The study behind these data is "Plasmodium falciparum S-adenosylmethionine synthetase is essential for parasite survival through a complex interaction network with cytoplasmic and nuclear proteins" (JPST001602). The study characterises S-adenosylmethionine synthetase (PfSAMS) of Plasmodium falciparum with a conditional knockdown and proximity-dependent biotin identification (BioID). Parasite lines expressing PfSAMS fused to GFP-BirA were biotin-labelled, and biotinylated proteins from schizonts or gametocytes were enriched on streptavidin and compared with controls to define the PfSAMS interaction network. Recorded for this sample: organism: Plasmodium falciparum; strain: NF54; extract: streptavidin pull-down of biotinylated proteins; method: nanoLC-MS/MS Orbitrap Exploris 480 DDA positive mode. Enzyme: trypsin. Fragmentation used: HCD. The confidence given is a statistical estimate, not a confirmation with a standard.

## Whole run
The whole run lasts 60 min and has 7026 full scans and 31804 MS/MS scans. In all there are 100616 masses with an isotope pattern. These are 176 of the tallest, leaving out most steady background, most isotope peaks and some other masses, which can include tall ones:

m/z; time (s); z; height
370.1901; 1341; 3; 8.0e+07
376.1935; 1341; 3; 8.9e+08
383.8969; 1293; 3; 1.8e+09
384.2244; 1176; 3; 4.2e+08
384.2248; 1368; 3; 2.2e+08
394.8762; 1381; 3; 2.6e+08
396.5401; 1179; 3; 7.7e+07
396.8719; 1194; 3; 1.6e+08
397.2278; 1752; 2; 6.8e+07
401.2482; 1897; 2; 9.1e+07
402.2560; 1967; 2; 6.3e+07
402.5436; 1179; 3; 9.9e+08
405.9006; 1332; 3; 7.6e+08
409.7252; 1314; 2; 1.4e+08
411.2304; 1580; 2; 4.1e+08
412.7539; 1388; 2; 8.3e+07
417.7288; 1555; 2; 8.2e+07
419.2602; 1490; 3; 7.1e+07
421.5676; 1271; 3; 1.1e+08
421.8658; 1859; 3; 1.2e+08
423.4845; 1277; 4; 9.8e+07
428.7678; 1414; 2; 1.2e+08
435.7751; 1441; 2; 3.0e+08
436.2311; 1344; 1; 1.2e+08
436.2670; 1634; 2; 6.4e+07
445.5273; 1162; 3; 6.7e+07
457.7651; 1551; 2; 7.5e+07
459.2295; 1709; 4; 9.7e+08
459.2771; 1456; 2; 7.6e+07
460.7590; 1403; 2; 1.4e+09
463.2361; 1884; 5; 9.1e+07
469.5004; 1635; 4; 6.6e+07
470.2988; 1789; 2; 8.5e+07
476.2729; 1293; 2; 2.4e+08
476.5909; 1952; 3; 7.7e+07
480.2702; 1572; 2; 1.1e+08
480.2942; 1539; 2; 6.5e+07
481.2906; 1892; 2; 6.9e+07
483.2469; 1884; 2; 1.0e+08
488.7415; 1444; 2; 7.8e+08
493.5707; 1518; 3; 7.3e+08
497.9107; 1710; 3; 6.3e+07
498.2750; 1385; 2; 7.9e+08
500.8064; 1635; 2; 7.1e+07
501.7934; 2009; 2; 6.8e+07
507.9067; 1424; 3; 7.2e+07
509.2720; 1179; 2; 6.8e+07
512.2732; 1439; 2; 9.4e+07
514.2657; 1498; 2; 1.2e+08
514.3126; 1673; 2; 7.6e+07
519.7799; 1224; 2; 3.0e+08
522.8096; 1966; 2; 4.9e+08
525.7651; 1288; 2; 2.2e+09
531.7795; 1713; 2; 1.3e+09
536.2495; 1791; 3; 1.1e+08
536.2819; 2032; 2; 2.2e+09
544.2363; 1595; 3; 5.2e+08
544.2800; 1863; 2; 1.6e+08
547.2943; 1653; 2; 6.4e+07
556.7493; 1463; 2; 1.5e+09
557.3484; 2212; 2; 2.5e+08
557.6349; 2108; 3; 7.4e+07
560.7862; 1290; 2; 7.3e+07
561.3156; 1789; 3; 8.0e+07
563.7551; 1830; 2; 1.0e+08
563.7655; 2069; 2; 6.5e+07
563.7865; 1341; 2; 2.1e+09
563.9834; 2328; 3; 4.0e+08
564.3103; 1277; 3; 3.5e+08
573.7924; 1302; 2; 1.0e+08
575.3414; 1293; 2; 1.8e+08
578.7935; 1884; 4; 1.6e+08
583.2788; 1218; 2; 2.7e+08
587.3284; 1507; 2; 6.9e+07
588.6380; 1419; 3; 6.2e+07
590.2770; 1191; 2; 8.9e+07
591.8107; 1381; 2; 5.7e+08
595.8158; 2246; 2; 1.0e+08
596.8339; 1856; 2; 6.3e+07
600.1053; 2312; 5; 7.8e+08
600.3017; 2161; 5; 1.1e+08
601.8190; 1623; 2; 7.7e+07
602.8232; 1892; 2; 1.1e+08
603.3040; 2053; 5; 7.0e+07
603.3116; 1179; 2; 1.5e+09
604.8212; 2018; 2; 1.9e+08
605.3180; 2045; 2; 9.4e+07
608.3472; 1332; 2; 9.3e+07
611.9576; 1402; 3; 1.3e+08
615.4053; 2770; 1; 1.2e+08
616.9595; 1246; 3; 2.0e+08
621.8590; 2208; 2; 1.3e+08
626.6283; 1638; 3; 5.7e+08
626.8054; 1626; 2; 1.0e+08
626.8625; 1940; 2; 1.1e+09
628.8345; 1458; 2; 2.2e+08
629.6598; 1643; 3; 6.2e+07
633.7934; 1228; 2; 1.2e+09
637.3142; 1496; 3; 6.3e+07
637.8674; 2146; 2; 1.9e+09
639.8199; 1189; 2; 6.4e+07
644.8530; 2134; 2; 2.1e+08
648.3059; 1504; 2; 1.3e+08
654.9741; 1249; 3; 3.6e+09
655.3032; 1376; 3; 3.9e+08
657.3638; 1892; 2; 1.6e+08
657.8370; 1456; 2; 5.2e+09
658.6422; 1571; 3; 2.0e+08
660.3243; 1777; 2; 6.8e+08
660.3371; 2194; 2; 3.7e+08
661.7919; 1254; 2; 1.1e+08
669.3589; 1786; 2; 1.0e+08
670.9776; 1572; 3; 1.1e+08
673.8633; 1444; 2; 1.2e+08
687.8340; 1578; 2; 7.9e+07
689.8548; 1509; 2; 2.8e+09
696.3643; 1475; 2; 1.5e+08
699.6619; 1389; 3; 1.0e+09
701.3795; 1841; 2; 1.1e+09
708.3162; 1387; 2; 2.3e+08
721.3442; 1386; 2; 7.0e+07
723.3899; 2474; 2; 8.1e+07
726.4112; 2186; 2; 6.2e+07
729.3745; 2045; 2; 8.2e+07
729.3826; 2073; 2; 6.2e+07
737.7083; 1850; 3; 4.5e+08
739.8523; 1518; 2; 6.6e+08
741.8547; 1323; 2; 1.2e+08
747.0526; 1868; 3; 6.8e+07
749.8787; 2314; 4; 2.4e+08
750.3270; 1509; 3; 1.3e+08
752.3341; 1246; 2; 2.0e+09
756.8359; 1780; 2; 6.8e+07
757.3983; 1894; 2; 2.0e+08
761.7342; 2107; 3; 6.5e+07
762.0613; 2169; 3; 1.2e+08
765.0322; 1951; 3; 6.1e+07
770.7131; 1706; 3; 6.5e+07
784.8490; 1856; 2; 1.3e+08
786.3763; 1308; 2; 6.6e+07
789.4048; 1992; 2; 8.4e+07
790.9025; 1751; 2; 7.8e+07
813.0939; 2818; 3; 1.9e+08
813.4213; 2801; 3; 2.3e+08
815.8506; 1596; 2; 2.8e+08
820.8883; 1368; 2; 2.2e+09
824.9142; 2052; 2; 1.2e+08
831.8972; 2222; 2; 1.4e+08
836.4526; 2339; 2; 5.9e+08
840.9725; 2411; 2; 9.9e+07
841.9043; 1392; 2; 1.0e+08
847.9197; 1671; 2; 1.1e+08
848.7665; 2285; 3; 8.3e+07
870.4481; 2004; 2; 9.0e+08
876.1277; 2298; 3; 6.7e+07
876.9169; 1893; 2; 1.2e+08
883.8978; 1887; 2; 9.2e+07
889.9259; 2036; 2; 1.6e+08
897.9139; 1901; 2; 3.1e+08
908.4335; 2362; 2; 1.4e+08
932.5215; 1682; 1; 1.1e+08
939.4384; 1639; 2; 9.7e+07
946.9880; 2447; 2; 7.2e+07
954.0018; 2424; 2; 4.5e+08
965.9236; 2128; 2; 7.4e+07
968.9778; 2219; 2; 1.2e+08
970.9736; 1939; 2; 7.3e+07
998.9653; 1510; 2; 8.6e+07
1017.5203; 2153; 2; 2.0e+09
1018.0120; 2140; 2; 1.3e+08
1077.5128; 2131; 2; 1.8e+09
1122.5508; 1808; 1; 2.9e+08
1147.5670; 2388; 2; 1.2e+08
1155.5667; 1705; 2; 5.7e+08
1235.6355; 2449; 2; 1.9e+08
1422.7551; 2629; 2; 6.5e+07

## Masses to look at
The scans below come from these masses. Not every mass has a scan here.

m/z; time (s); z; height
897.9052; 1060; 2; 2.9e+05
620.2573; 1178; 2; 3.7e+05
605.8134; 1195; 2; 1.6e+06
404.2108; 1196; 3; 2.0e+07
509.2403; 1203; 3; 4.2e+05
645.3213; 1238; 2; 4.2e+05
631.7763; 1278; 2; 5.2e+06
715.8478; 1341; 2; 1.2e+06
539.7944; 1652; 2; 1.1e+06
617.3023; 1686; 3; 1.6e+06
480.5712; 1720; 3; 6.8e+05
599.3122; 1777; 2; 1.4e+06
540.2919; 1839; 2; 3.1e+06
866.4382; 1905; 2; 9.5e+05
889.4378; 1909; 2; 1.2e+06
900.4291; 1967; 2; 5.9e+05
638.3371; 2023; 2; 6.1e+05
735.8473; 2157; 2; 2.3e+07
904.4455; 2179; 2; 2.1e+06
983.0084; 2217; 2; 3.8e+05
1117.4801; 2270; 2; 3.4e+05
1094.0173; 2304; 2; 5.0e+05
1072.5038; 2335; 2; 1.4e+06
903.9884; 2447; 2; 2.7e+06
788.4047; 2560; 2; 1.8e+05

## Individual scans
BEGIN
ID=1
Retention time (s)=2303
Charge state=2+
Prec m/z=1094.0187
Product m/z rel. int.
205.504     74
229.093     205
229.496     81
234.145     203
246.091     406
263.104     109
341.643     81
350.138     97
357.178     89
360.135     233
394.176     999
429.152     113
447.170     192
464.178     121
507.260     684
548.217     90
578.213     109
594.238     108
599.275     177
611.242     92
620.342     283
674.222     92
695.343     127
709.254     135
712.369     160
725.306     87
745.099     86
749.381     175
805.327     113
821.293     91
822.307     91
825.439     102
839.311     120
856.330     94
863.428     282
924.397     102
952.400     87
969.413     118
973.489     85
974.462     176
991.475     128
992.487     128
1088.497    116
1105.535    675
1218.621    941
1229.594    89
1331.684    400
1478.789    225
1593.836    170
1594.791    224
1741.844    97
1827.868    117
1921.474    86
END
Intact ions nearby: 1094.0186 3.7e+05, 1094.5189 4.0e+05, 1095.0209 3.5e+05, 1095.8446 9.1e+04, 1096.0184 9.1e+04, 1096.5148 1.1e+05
Annotated peaks:
- 234.145: y2 +SK
- 394.176: y3 +C(cam)
- 507.260: y4 +I
- 620.342: y5 +I
- 749.381: y6 +E
- 863.428: y7 +N
- 991.475: y8 +Q
- 1105.535: y9 +N
- 1218.621: y10 +L
- 1331.684: y11 +I
- 1478.789: y12 +F
- 1827.868: y15 +SFD
- 246.091: b2 +MN
- 360.135: b3 +N
- 447.170: b4 +S
- 594.238: b5 +F
- 709.254: b6 +D
- 856.330: b7 +F
- 969.413: b8 +I
- 973.489: y8-H2O
- 974.462: y8-NH3
- 1088.497: y9-NH3
- 429.152: b4-H2O
- 839.311: b7-NH3
- 952.400: b8-NH3
- 229.093: NN internal
- 263.104: FD internal
- 350.138: SFD internal
- 357.178: NEI internal
- 464.178: NSFD internal
- 992.487: y8+i
Putative peptide: MNNSFDFILNQNEIIC(cam)SK
Probability: 0.99

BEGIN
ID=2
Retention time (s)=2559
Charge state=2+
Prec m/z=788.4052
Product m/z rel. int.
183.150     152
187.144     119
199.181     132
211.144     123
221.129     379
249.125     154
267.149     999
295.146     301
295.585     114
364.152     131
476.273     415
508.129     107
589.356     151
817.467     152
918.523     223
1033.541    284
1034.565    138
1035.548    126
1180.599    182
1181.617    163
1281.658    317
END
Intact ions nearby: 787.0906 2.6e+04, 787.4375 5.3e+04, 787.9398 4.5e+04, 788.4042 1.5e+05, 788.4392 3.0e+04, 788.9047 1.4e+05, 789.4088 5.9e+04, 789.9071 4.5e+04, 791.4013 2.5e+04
Annotated peaks:
- 476.273: y4
- 589.356: y5 +L
- 817.467: y7 +DL
- 918.523: y8 +T
- 1033.541: y9 +D
- 1180.599: y10 +F
- 1281.658: y11 +T
- 295.146: b2 +FF
- 267.149: a2
- 221.129: FT-CO internal
- 249.125: FT internal
- 364.152: TFD internal
Putative peptide: FFTFDTDLLSIEK
Probability: 0.99

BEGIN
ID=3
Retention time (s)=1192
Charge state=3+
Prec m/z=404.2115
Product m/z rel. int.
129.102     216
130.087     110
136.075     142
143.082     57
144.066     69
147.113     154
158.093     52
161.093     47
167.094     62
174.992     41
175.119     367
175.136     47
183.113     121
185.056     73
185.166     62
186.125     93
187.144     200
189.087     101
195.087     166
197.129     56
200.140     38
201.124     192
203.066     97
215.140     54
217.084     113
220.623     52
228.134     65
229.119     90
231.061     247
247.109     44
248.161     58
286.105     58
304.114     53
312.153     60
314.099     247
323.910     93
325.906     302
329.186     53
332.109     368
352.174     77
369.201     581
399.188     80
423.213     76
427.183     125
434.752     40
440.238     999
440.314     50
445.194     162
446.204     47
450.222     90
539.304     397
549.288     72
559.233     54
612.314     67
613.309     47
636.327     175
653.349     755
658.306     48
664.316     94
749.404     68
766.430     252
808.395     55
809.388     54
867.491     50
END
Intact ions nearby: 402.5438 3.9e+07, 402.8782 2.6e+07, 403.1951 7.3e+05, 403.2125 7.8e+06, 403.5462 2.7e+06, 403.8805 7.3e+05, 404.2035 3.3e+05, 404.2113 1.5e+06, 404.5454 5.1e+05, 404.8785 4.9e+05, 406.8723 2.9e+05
Annotated peaks:
- 175.119: y1 +R
- 369.201: y3 +GH
- 440.238: y4 +A
- 220.623: y4(2+)
- 539.304: y5 +V
- 653.349: y6 +N
- 766.430: y7 +L
- 229.119: b2 +ID
- 445.194: b4 +DT
- 158.093: y1-NH3
- 352.174: y3-NH3
- 423.213: y4-NH3
- 636.327: y6-NH3
- 749.404: y7-NH3
- 427.183: b4-H2O
- 201.124: a2
- 167.094: GH-CO internal
- 187.144: TL-CO internal
- 189.087: DT-CO internal
- 195.087: GH internal
- 197.129: TL-H2O internal
- 200.140: LN-CO internal
- 203.066: DD-CO internal
- 215.140: TL internal
- 217.084: DT internal
- 228.134: LN internal
- 231.061: DD internal
- 314.099: DDT-H2O internal
- 332.109: DDT internal
Putative peptide: IDDTLNVAGHR
Probability: 0.99

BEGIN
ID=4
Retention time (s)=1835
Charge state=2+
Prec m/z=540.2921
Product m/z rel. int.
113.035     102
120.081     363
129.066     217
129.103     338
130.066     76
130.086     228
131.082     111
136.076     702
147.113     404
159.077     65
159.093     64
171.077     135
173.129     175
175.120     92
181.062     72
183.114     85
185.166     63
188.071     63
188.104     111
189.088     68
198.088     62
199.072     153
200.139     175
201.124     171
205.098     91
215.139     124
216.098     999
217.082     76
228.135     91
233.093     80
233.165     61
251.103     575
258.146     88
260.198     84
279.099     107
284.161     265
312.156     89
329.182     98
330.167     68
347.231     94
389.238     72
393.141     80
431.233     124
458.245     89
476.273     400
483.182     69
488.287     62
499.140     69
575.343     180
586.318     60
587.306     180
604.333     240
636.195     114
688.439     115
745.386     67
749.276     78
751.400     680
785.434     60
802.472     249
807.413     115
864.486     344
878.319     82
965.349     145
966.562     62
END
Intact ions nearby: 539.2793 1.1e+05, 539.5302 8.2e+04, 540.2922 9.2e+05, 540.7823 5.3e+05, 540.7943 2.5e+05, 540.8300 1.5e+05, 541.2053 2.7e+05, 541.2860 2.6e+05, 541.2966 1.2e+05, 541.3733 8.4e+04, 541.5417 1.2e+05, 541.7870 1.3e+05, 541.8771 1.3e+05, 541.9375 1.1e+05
Annotated peaks:
- 147.113: y1 +K
- 389.238: y3 +LE
- 476.273: y4 +S
- 604.333: y5 +Q
- 751.400: y6 +F
- 864.486: y7 +I
- 216.098: b2 +TN
- 329.182: b3 +I
- 129.103: y1-H2O
- 130.086: y1-NH3
- 258.146: y2-H2O
- 586.318: y5-H2O
- 587.306: y5-NH3
- 198.088: b2-H2O
- 199.072: b2-NH3
- 312.156: b3-NH3
- 458.245: b4-H2O
- 188.104: a2
- 173.129: SL-CO internal
- 183.114: SL-H2O internal
- 200.139: NI-CO internal
- 201.124: SL internal
- 228.135: NI internal
- 330.167: SLE internal
- 120.081: immonium F
Putative peptide: TNIFQSLEK
Probability: 0.99

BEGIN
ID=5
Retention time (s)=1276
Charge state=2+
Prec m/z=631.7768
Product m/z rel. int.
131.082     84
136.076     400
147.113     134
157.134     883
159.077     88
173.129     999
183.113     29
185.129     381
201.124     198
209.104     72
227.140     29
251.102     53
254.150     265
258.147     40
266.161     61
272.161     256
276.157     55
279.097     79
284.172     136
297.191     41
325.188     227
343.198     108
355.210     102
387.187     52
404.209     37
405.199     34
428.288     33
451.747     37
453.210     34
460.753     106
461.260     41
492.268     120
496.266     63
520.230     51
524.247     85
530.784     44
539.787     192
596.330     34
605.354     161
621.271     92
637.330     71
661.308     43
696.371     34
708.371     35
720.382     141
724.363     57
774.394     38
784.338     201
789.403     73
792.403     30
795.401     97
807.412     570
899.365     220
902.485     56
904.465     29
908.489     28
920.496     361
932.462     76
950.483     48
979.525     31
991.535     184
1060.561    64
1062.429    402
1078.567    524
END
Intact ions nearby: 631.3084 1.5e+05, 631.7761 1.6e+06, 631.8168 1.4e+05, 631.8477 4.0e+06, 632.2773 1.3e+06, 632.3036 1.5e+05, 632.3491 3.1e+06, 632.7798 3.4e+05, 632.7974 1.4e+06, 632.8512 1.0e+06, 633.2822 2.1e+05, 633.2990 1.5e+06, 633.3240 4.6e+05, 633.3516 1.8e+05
Annotated peaks:
- 147.113: y1 +K
- 276.157: y2 +E
- 405.199: y3 +E
- 520.230: y4 +D
- 621.271: y5 +T
- 784.338: y6 +Y
- 899.365: y7 +D
- 1062.429: y8 +Y
- 201.124: b2 +SI
- 258.147: y2-H2O
- 387.187: y3-H2O
- 183.113: b2-H2O
- 173.129: a2
- 136.076: immonium Y
Putative peptide: SIYDYTDEEK
Probability: 0.99

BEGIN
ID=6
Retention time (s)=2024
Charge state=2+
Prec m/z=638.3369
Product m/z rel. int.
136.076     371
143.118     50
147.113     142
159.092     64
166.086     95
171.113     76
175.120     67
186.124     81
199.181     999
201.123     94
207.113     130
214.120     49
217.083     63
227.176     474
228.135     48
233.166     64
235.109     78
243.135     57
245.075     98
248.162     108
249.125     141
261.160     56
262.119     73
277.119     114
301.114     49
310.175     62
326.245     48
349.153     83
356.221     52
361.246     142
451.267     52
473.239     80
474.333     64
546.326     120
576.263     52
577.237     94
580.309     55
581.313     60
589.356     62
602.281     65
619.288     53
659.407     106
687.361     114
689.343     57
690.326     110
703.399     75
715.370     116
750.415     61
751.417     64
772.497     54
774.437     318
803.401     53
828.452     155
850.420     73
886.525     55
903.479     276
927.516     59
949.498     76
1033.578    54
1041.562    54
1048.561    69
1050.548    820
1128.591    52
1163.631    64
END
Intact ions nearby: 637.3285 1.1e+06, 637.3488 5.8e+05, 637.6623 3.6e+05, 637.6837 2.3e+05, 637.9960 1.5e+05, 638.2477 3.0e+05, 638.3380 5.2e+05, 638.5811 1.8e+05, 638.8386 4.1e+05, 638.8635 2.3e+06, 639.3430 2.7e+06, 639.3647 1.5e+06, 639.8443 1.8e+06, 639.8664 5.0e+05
Annotated peaks:
- 147.113: y1 +K
- 310.175: y2 +Y
- 473.239: y3 +Y
- 602.281: y4 +E
- 715.370: y5 +L
- 828.452: y6 +L
- 927.516: y7 +V
- 1041.562: y8 +N
- 1128.591: y9 +S
- 235.109: b2 +FS
- 349.153: b3 +N
- 207.113: a2
- 136.076: immonium Y
Putative peptide: FSNVLLEYYK
Probability: 0.99

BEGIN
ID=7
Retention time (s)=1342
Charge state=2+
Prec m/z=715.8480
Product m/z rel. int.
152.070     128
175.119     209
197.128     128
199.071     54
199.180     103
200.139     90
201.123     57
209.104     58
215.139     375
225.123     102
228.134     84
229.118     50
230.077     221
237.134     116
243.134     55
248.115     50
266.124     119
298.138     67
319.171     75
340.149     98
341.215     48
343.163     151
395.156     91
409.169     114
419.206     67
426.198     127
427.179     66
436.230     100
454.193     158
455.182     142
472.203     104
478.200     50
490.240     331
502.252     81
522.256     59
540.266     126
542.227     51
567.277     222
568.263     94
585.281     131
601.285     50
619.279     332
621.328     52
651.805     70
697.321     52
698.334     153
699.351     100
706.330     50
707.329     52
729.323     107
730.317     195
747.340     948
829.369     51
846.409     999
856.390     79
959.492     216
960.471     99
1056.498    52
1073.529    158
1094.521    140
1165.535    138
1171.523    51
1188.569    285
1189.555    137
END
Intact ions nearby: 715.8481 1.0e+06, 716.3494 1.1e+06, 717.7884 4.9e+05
Annotated peaks:
- 175.119: y1 +R
- 319.171: y3 +GS
- 490.240: y5 +GN
- 619.279: y6 +E
- 747.340: y7 +Q
- 846.409: y8 +V
- 959.492: y9 +L
- 1073.529: y10 +N
- 1188.569: y11 +D
- 243.134: b2 +EL
- 472.203: b4 +DN
- 585.281: b5 +L
- 729.323: y7-H2O
- 730.317: y7-NH3
- 829.369: y8-NH3
- 1056.498: y10-NH3
- 1171.523: y11-NH3
- 225.123: b2-H2O
- 340.149: b3-H2O
- 454.193: b4-H2O
- 455.182: b4-NH3
- 567.277: b5-H2O
- 568.263: b5-NH3
- 1094.521: b10-H2O
- 215.139: a2
- 707.329: prec-NH3(2+)
- 200.139: NL-CO internal
- 201.123: LD-CO internal
- 228.134: NL internal
- 229.118: LD internal
- 230.077: DN internal
- 343.163: LDN internal
Putative peptide: ELDNLVQEGNGSR
Probability: 0.99

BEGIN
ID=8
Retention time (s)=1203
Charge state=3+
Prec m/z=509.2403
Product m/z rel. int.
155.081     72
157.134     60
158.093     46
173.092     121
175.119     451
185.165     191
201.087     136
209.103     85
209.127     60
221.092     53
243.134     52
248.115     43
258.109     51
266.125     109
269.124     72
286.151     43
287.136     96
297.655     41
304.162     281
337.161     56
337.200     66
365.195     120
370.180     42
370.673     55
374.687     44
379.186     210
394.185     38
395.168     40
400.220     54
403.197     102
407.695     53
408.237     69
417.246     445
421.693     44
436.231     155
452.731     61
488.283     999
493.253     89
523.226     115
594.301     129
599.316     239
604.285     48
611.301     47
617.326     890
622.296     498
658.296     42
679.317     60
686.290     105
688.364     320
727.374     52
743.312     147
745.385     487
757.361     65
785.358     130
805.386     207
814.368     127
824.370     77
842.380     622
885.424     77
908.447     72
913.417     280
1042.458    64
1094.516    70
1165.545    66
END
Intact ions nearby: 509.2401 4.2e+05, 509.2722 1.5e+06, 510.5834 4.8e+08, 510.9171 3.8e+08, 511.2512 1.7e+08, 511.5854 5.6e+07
Annotated peaks: nothing assigned
Putative peptide: no confident match

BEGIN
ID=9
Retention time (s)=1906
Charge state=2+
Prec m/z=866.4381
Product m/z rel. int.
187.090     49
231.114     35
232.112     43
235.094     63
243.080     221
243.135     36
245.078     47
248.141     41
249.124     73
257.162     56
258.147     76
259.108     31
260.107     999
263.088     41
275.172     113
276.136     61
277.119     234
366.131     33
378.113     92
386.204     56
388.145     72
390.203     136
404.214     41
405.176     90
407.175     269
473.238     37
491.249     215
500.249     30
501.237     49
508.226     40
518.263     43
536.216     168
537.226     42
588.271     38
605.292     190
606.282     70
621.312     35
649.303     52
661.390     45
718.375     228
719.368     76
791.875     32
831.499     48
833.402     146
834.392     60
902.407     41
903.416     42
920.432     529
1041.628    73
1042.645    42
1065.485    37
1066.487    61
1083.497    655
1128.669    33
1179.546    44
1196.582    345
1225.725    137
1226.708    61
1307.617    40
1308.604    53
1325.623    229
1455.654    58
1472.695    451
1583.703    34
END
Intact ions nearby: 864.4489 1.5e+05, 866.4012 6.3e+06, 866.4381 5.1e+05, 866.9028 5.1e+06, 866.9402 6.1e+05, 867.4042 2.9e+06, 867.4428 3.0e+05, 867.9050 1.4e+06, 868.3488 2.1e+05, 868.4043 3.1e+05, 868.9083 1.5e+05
Annotated peaks: nothing assigned
Putative peptide: no reliable match
Some peaks fit a peptide that may have been co-isolated: MQFELYSDLNSEQK, 2+, precursor 866.40. Ions: b2 260.107, y2 275.172, y3 404.214, b3 407.175, y4 491.249, b4 536.216, y5 605.292, b5 649.303, y6 718.375, y7 833.402, y8 920.432, y9 1083.497, y10 1196.582, y11 1325.623, y12 1472.695

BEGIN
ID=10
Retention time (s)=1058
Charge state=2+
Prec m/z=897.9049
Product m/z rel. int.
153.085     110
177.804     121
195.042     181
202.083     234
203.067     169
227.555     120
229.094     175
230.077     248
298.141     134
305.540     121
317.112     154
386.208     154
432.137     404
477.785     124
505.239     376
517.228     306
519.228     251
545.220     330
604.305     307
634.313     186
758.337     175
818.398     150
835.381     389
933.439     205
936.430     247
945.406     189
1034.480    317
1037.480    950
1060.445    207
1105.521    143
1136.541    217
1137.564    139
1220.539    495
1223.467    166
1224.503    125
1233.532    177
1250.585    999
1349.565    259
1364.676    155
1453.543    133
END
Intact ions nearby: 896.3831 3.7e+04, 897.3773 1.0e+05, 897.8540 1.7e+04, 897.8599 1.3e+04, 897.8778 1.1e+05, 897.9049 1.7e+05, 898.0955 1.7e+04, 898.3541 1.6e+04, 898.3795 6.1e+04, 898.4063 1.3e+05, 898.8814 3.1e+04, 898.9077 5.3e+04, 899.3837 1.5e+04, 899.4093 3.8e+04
Annotated peaks:
- 634.313: y5
- 835.381: y7 +SN
- 936.430: y8 +T
- 1037.480: y9 +T
- 1136.541: y10 +V
- 1250.585: y11 +N
- 203.067: b2 +SD
- 432.137: b4 +DN
- 545.220: b5 +I
- 758.337: b7 +NV
- 386.208: y3-H2O
- 517.228: a5
- 230.077: DN internal
Putative peptide: SDDNINVTTSNTEEQK
Probability: 0.99
Another precursor seems to contribute: SNDQEDATDDVVENSR, 2+, precursor 897.38. Ions: b2 202.083, b3 317.112, y4 505.239, y5 604.305, y7 818.398, y9 1034.480, y10 1105.521, y11 1220.539

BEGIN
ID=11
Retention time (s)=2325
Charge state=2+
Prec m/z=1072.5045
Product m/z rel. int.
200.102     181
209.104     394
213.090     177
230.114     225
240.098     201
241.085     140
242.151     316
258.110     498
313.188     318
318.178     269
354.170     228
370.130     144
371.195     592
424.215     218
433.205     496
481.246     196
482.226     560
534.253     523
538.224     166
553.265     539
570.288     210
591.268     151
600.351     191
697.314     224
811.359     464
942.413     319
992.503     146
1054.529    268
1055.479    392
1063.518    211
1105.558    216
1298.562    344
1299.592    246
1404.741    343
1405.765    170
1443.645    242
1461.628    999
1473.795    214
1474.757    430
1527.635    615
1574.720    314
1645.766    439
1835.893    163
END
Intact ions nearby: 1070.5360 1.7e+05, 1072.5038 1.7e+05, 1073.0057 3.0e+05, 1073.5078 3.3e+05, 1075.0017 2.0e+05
Annotated peaks:
- 318.178: y3 +GNK
- 433.205: y4 +N(deam)
- 534.253: y5 +T
- 697.314: y6 +Y
- 811.359: y7 +N
- 942.413: y8 +M
- 1055.479: y9 +L
- 1298.562: y11 +NE
- 1461.628: y12 +Y
- 1574.720: y13 +I
- 1645.766: y14 +A
- 258.110: b2 +QE
- 371.195: b3 +L
- 570.288: b5 +QA
- 1443.645: y12-H2O
- 240.098: b2-H2O
- 241.085: b2-NH3
- 354.170: b3-NH3
- 481.246: b4-H2O
- 482.226: b4-NH3
- 553.265: b5-NH3
- 230.114: a2
- 200.102: QA internal
- 242.151: LQ internal
- 313.188: LQA internal
Putative peptide: QELQAIYNELMNYTN(deam)GNK
Probability: 0.98

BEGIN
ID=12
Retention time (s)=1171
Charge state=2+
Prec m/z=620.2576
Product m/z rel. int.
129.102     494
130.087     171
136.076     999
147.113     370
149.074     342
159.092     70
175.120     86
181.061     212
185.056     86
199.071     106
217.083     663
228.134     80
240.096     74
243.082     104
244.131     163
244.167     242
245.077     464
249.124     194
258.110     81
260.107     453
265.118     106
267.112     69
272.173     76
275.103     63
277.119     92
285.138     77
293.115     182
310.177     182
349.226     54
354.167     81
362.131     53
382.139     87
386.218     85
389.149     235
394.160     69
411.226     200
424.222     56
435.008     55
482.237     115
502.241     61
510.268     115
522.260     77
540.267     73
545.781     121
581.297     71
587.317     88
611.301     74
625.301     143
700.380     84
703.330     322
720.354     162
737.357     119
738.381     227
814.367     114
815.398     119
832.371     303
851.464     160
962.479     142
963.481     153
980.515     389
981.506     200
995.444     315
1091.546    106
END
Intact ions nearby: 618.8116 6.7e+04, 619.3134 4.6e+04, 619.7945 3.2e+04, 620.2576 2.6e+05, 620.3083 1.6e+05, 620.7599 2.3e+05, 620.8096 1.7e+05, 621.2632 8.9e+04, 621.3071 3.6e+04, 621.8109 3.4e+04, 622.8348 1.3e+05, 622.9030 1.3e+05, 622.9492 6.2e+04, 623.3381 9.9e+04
Annotated peaks:
- 147.113: y1 +K
- 310.177: y2 +Y
- 411.226: y3 +T
- 540.267: y4 +E
- 703.330: y5 +Y
- 832.371: y6 +E
- 995.444: y7 +Y
- 245.077: b2 +DE
- 129.102: y1-H2O
- 130.087: y1-NH3
- 522.260: y4-H2O
- 814.367: y6-H2O
- 217.083: a2
- 394.160: YET internal
- 136.076: immonium Y
Putative peptide: DEYEYETYK
Probability: 0.99
Another precursor seems to contribute: MQEIIDEHPK, 2+, precursor 620.31. Ions: y2 244.167, b2 260.107, b3 389.149, y4 510.268, y6 738.381, y7 851.464

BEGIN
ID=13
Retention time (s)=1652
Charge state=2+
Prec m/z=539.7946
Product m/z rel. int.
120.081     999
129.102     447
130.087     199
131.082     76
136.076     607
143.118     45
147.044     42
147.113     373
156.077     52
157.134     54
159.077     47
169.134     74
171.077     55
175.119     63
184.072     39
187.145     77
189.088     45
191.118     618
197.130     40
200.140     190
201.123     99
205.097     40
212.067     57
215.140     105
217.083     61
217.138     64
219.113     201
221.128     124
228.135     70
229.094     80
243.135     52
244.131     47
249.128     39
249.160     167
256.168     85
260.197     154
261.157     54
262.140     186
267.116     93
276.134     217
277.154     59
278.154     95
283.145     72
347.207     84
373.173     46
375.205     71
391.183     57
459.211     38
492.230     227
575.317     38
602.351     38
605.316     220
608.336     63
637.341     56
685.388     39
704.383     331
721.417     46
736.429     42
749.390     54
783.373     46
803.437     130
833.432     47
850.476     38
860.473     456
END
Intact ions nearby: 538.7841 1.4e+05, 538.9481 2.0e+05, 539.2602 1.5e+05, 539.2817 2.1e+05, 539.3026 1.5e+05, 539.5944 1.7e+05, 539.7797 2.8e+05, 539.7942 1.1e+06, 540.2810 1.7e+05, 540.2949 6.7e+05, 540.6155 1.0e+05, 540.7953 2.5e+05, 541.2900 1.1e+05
Annotated peaks:
- 147.113: y1 +K
- 262.140: y2 +D
- 391.183: y3 +E
- 492.230: y4 +T
- 605.316: y5 +I
- 704.383: y6 +V
- 860.473: y8 +GV
- 219.113: b2 +AF
- 276.134: b3 +G
- 375.205: b4 +V
- 129.102: y1-H2O
- 130.087: y1-NH3
- 244.131: y2-H2O
- 373.173: y3-H2O
- 191.118: a2
- 347.207: a4
- 187.145: IT-CO internal
- 197.130: IT-H2O internal
- 205.097: FG internal
- 215.140: IT internal
- 256.168: GVV internal
- 459.211: ITED internal
- 120.081: immonium F
Putative peptide: AFGVVITEDK
Probability: 0.99

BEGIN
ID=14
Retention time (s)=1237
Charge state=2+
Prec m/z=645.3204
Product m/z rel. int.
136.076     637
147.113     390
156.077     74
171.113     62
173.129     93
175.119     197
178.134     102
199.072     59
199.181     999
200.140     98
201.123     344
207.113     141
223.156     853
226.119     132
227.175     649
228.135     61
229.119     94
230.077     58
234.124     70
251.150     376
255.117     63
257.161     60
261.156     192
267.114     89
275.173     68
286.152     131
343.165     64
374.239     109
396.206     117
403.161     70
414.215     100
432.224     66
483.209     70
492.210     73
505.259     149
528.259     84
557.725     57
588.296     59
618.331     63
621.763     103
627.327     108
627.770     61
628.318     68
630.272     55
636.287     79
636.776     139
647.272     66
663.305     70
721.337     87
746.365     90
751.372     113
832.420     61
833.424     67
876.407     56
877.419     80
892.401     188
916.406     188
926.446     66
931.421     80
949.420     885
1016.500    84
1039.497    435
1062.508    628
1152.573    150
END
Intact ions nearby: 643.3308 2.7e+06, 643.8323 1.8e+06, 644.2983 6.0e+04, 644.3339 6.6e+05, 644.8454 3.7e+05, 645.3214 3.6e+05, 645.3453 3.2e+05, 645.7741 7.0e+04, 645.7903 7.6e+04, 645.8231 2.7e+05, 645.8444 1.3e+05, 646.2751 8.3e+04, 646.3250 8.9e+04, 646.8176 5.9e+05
Annotated peaks:
- 147.113: y1 +K
- 261.156: y2 +N
- 374.239: y3 +L
- 663.305: y5 +C(cam)E
- 1039.497: y8 +YNV
- 1152.573: y9 +I
- 251.150: b2 +HI
- 414.215: b3 +Y
- 528.259: b4 +N
- 627.327: b5 +V
- 916.406: b7 +C(cam)E
- 396.206: b3-H2O
- 223.156: a2
- 136.076: immonium Y
Putative peptide: HIYNVC(cam)ELNK
Probability: 0.99

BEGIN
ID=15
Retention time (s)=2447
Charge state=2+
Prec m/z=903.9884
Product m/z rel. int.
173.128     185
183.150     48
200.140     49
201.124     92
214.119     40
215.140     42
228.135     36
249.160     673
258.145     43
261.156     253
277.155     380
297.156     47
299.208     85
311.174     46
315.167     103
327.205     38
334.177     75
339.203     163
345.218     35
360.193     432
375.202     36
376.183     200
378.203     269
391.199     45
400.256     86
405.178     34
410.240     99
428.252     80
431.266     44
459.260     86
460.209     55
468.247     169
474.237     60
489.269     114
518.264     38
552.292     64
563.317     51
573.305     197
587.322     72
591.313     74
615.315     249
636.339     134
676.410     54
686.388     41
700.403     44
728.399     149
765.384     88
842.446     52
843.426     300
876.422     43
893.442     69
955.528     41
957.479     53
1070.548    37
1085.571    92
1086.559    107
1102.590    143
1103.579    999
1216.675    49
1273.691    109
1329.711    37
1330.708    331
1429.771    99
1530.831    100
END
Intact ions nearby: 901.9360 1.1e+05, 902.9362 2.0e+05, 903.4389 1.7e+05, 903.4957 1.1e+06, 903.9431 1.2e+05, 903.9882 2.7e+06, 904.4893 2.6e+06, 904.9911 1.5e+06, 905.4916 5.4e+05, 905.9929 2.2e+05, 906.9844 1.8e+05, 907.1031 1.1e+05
Annotated peaks:
- 261.156: y2 +NK
- 376.183: y3 +N(deam)
- 489.269: y4 +I
- 636.339: y5 +F
- 765.384: y6 +E
- 893.442: y7 +Q
- 1103.579: y9 +PL
- 552.292: y9(2+)
- 1216.675: y10 +I
- 1273.691: y11 +G
- 1330.708: y12 +G
- 1429.771: y13 +V
- 1530.831: y14 +T
- 277.155: b2 +YI
- 378.203: b3 +T
- 591.313: b6 +VGG
- 876.422: y7-NH3
- 1085.571: y9-H2O
- 1086.559: y9-NH3
- 360.193: b3-H2O
- 459.260: b4-H2O
- 573.305: b6-H2O
- 686.388: b7-H2O
- 249.160: a2
- 563.317: a6
- 173.128: TV-CO internal
- 201.124: TV internal
- 214.119: VGG internal
- 215.140: IT internal
- 228.135: GGI internal
- 258.145: TVG internal
- 315.167: TVGG internal
- 327.205: VGGI internal
- 339.203: PLQ internal
- 405.178: QEF internal
- 468.247: PLQE internal
- 518.264: LQEF internal
- 615.315: PLQEF internal
- 728.399: PLQEFI internal
Putative peptide: YITVGGIPLQEFIN(deam)NK
Probability: 0.95

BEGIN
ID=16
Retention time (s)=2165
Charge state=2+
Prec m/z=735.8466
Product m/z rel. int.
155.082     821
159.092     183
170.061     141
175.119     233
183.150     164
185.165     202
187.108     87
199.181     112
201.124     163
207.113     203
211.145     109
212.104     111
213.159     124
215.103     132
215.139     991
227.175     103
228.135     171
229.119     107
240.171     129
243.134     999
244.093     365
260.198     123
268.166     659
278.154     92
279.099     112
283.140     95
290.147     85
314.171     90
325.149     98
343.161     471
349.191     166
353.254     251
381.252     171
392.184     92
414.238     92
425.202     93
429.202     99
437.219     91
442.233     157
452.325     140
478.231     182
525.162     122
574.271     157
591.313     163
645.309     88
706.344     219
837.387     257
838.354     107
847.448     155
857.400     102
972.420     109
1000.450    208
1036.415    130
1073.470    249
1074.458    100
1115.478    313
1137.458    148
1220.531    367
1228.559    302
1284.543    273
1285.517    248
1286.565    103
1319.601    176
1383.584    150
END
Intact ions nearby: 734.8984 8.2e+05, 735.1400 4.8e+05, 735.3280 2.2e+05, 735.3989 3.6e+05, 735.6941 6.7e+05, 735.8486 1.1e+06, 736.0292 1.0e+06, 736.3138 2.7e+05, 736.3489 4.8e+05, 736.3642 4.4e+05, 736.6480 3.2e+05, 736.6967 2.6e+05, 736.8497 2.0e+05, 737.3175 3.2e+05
Annotated peaks:
- 278.154: y2 +MK
- 349.191: y3 +A
- 478.231: y4 +E
- 591.313: y5 +I
- 706.344: y6 +D
- 837.387: y7 +M
- 1000.450: y8 +Y
- 1115.478: y9 +D
- 1228.559: y10 +L
- 243.134: b2 +LE
- 215.139: a2
- 314.171: IEA internal
- 392.184: LDY internal
- 429.202: DIEA internal
- 525.162: DYMD internal
Putative peptide: LELDYMDIEAMK
Probability: 0.99

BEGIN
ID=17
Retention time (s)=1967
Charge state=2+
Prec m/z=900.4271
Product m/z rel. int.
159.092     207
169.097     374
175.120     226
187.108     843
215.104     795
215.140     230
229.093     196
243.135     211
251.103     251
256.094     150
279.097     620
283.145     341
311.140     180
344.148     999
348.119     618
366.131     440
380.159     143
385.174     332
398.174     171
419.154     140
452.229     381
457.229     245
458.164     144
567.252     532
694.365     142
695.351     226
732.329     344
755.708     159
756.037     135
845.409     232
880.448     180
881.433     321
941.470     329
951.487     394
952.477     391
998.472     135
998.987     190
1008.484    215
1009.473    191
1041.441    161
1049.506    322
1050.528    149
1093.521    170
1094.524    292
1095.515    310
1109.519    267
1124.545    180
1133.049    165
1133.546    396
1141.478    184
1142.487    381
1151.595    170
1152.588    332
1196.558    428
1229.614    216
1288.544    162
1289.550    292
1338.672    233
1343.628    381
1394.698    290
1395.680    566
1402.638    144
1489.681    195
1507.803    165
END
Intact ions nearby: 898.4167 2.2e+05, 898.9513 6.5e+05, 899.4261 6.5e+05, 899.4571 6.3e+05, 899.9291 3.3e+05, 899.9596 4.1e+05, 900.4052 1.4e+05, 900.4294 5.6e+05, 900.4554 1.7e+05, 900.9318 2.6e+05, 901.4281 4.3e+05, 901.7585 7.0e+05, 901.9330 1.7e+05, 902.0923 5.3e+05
Annotated peaks:
- 732.329: y6
- 845.409: y7 +I
- 1008.484: y8 +Y
- 1109.519: y9 +T
- 1196.558: y10 +S
- 1343.628: y11 +F
- 215.104: b2 +DV
- 344.148: b3 +E
- 457.229: b4 +L
- 1050.528: b9-H2O
- 187.108: a2
Putative peptide: DVELFSTYINNNNEK
Probability: 0.99
Another precursor seems to contribute: YDSAPATDGSGTALGWTVAWKNNYR, 3+, precursor 901.09. Ions: y1 175.120, b2 279.097, b3 366.131, y3 452.229, y5 694.365, y6 880.448, y7 951.487, y9 1151.595, y11 1394.698

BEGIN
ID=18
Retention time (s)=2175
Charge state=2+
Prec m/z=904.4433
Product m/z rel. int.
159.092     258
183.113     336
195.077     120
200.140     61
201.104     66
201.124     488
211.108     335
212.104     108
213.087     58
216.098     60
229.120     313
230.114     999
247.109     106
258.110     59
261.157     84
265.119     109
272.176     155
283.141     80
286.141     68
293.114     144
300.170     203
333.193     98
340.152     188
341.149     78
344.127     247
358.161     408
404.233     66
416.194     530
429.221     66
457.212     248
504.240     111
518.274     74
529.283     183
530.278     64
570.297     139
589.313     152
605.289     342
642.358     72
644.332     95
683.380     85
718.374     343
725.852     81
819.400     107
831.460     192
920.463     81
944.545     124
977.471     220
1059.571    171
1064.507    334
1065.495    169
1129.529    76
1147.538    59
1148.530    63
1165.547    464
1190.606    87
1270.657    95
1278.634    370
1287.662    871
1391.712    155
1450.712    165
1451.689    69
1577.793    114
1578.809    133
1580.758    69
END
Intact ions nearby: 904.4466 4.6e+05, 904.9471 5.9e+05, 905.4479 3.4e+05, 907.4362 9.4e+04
Annotated peaks:
- 261.157: y2 +NK
- 504.240: y4 +NE
- 605.289: y5 +T
- 718.374: y6 +I
- 831.460: y7 +I
- 944.545: y8 +L
- 1059.571: y9 +D
- 530.278: y9(2+)
- 1190.606: y10 +M
- 1287.662: y11 +P
- 644.332: y11(2+)
- 1450.712: y12 +Y
- 725.852: y12(2+)
- 229.120: b2 +EV
- 358.161: b3 +E
- 1270.657: y11-NH3
- 211.108: b2-H2O
- 340.152: b3-H2O
- 201.124: a2
- 344.127: PMD internal
- 457.212: PMDL internal
- 570.297: PMDLI internal
- 683.380: PMDLII internal
Putative peptide: EVEYPMDLIITNENK
Probability: 0.99

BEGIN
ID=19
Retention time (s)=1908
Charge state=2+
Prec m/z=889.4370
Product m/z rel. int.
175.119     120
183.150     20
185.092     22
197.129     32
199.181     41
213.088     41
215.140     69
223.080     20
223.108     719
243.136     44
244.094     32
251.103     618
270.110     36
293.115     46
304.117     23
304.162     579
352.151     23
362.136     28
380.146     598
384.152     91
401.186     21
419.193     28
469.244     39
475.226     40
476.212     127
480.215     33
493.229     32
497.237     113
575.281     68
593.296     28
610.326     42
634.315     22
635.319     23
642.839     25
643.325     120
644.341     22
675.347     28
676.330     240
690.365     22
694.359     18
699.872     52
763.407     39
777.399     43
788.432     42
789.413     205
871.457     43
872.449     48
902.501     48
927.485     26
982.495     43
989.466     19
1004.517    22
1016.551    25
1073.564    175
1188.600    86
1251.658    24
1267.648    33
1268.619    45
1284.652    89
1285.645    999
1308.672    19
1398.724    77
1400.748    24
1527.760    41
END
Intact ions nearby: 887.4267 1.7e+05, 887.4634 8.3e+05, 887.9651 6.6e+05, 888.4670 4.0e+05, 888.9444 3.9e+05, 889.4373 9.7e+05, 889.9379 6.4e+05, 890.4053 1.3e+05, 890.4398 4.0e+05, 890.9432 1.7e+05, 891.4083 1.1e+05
Annotated peaks:
- 175.119: y1 +R
- 304.162: y2 +E
- 419.193: y3 +N(deam)
- 476.212: y4 +G
- 575.281: y5 +V
- 676.330: y6 +T
- 789.413: y7 +I
- 902.501: y8 +I
- 1016.551: y9 +N
- 1073.564: y10 +G
- 1188.600: y11 +D
- 1285.645: y12 +P
- 643.325: y12(2+)
- 1398.724: y13 +L
- 699.872: y13(2+)
- 1527.760: y14 +E
- 251.103: b2 +SY
- 380.146: b3 +E
- 493.229: b4 +L
- 989.466: b9
- 401.186: y3-H2O
- 1267.648: y12-H2O
- 1268.619: y12-NH3
- 634.315: y12-H2O(2+)
- 362.136: b3-H2O
- 475.226: b4-H2O
- 1284.652: b12-H2O
- 223.108: a2
- 352.151: a3
- 185.092: PD-CO internal
- 197.129: IT-H2O internal
- 213.088: PD internal
- 215.140: IT internal
- 243.136: EL internal
- 270.110: PDG internal
- 293.115: YE internal
- 384.152: PDGN internal
- 497.237: PDGNI internal
- 610.326: PDGNII internal
Putative peptide: SYELPDGNIITVGN(deam)ER
Probability: 0.99

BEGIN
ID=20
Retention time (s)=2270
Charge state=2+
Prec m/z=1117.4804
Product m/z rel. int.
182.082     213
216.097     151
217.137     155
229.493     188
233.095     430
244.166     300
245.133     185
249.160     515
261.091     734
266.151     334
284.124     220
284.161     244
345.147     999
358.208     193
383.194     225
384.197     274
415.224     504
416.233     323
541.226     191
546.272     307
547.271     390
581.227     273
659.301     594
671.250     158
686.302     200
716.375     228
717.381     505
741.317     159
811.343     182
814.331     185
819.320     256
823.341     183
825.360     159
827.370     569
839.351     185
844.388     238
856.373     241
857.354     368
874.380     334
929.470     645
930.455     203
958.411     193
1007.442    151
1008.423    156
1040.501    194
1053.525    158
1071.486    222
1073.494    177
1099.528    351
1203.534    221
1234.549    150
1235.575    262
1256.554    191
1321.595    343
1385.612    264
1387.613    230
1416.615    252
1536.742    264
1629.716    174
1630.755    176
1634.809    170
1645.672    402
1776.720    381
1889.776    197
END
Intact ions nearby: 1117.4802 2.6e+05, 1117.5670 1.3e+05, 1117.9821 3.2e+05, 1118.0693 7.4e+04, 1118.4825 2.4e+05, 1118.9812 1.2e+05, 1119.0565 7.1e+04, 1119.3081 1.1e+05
Annotated peaks:
- 182.082: y1 +Y
- 345.147: y2 +Y
- 261.091: b2 +ME
- 819.320: b7
- 1416.615: b12
- 1645.672: b14 +ND
- 823.341: b14(2+)
- 1776.720: b15 +M
- 1889.776: b16 +L
- 814.331: b14-H2O(2+)
- 233.095: a2
Putative peptide: MEEDTNVFVHVDNDMLYY
Probability: 0.85
Next best: something else (0.15)

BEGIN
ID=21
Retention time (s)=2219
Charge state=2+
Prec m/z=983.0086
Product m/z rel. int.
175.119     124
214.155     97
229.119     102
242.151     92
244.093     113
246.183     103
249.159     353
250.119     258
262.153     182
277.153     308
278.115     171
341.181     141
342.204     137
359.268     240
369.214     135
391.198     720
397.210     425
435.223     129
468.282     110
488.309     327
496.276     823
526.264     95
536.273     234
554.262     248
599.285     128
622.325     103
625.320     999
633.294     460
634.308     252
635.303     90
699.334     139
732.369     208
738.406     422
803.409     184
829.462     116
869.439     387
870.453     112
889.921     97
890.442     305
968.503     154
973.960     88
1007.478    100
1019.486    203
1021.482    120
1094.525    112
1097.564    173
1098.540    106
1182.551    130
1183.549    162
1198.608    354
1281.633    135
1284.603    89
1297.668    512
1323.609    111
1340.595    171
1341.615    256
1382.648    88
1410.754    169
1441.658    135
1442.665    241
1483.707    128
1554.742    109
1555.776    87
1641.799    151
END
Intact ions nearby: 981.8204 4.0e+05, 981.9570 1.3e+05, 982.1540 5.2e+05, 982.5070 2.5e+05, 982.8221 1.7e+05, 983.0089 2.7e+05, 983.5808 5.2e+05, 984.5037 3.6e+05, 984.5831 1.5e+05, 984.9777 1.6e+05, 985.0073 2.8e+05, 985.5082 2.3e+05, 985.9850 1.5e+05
Annotated peaks:
- 435.223: y4
- 536.273: y5 +T
- 699.334: y6 +Y
- 869.439: y8 +GL
- 968.503: y9 +V
- 1097.564: y10 +E
- 1198.608: y11 +T
- 1297.668: y12 +V
- 1410.754: y13 +I
- 277.153: b2 +YI
- 391.198: b3 +N
- 554.262: b4 +Y
- 249.159: a2
- 526.264: a4
Putative peptide: YINYIVTEVGLYTSSNK isolated at M+1
Probability: 0.99

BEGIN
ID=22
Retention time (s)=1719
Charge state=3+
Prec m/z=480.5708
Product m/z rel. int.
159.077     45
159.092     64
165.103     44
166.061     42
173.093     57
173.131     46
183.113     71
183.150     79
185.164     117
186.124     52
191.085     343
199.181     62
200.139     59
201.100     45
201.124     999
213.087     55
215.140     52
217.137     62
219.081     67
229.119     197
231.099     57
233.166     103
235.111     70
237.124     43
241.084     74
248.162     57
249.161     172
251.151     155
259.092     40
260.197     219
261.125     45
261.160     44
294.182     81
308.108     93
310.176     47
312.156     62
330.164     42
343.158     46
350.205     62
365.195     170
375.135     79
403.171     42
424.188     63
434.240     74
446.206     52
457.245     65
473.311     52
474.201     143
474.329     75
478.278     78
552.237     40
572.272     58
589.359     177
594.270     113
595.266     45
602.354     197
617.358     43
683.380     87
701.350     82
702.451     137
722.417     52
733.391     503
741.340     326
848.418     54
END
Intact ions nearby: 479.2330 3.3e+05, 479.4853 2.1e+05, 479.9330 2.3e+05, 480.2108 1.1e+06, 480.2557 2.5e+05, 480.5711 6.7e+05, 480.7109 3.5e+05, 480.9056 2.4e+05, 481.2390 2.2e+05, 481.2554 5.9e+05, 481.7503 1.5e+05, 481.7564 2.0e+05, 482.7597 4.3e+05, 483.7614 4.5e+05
Annotated peaks:
- 294.182: y2 +FK
- 457.245: y3 +Y
- 572.272: y4 +D
- 251.151: b2 +LH
- 365.195: b3 +N
- 478.278: b4 +I
Putative peptide: LHNIENFDYFK
Probability: 0.90

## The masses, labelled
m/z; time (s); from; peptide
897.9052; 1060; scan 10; SDDNINVTTSNTEEQK
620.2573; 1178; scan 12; DEYEYETYK
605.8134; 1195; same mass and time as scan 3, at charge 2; IDDTLNVAGHR
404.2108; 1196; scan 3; IDDTLNVAGHR
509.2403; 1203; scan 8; unknown
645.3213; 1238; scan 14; HIYNVC(cam)ELNK
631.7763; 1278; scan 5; SIYDYTDEEK
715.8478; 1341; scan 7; ELDNLVQEGNGSR
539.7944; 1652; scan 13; AFGVVITEDK
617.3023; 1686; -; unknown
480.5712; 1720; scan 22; LHNIENFDYFK
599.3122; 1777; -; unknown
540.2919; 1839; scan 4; TNIFQSLEK
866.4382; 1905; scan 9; unknown
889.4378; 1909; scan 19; SYELPDGNIITVGN(deam)ER
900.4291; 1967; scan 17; DVELFSTYINNNNEK
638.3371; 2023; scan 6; FSNVLLEYYK
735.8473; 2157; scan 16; LELDYMDIEAMK
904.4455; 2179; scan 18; EVEYPMDLIITNENK
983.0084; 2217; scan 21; YINYIVTEVGLYTSSNK isolated at M+1
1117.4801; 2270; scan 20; MEEDTNVFVHVDNDMLYY
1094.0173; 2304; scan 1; MNNSFDFILNQNEIIC(cam)SK
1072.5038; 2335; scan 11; QELQAIYNELMNYTN(deam)GNK
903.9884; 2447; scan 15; YITVGGIPLQEFIN(deam)NK
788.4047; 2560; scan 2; FFTFDTDLLSIEK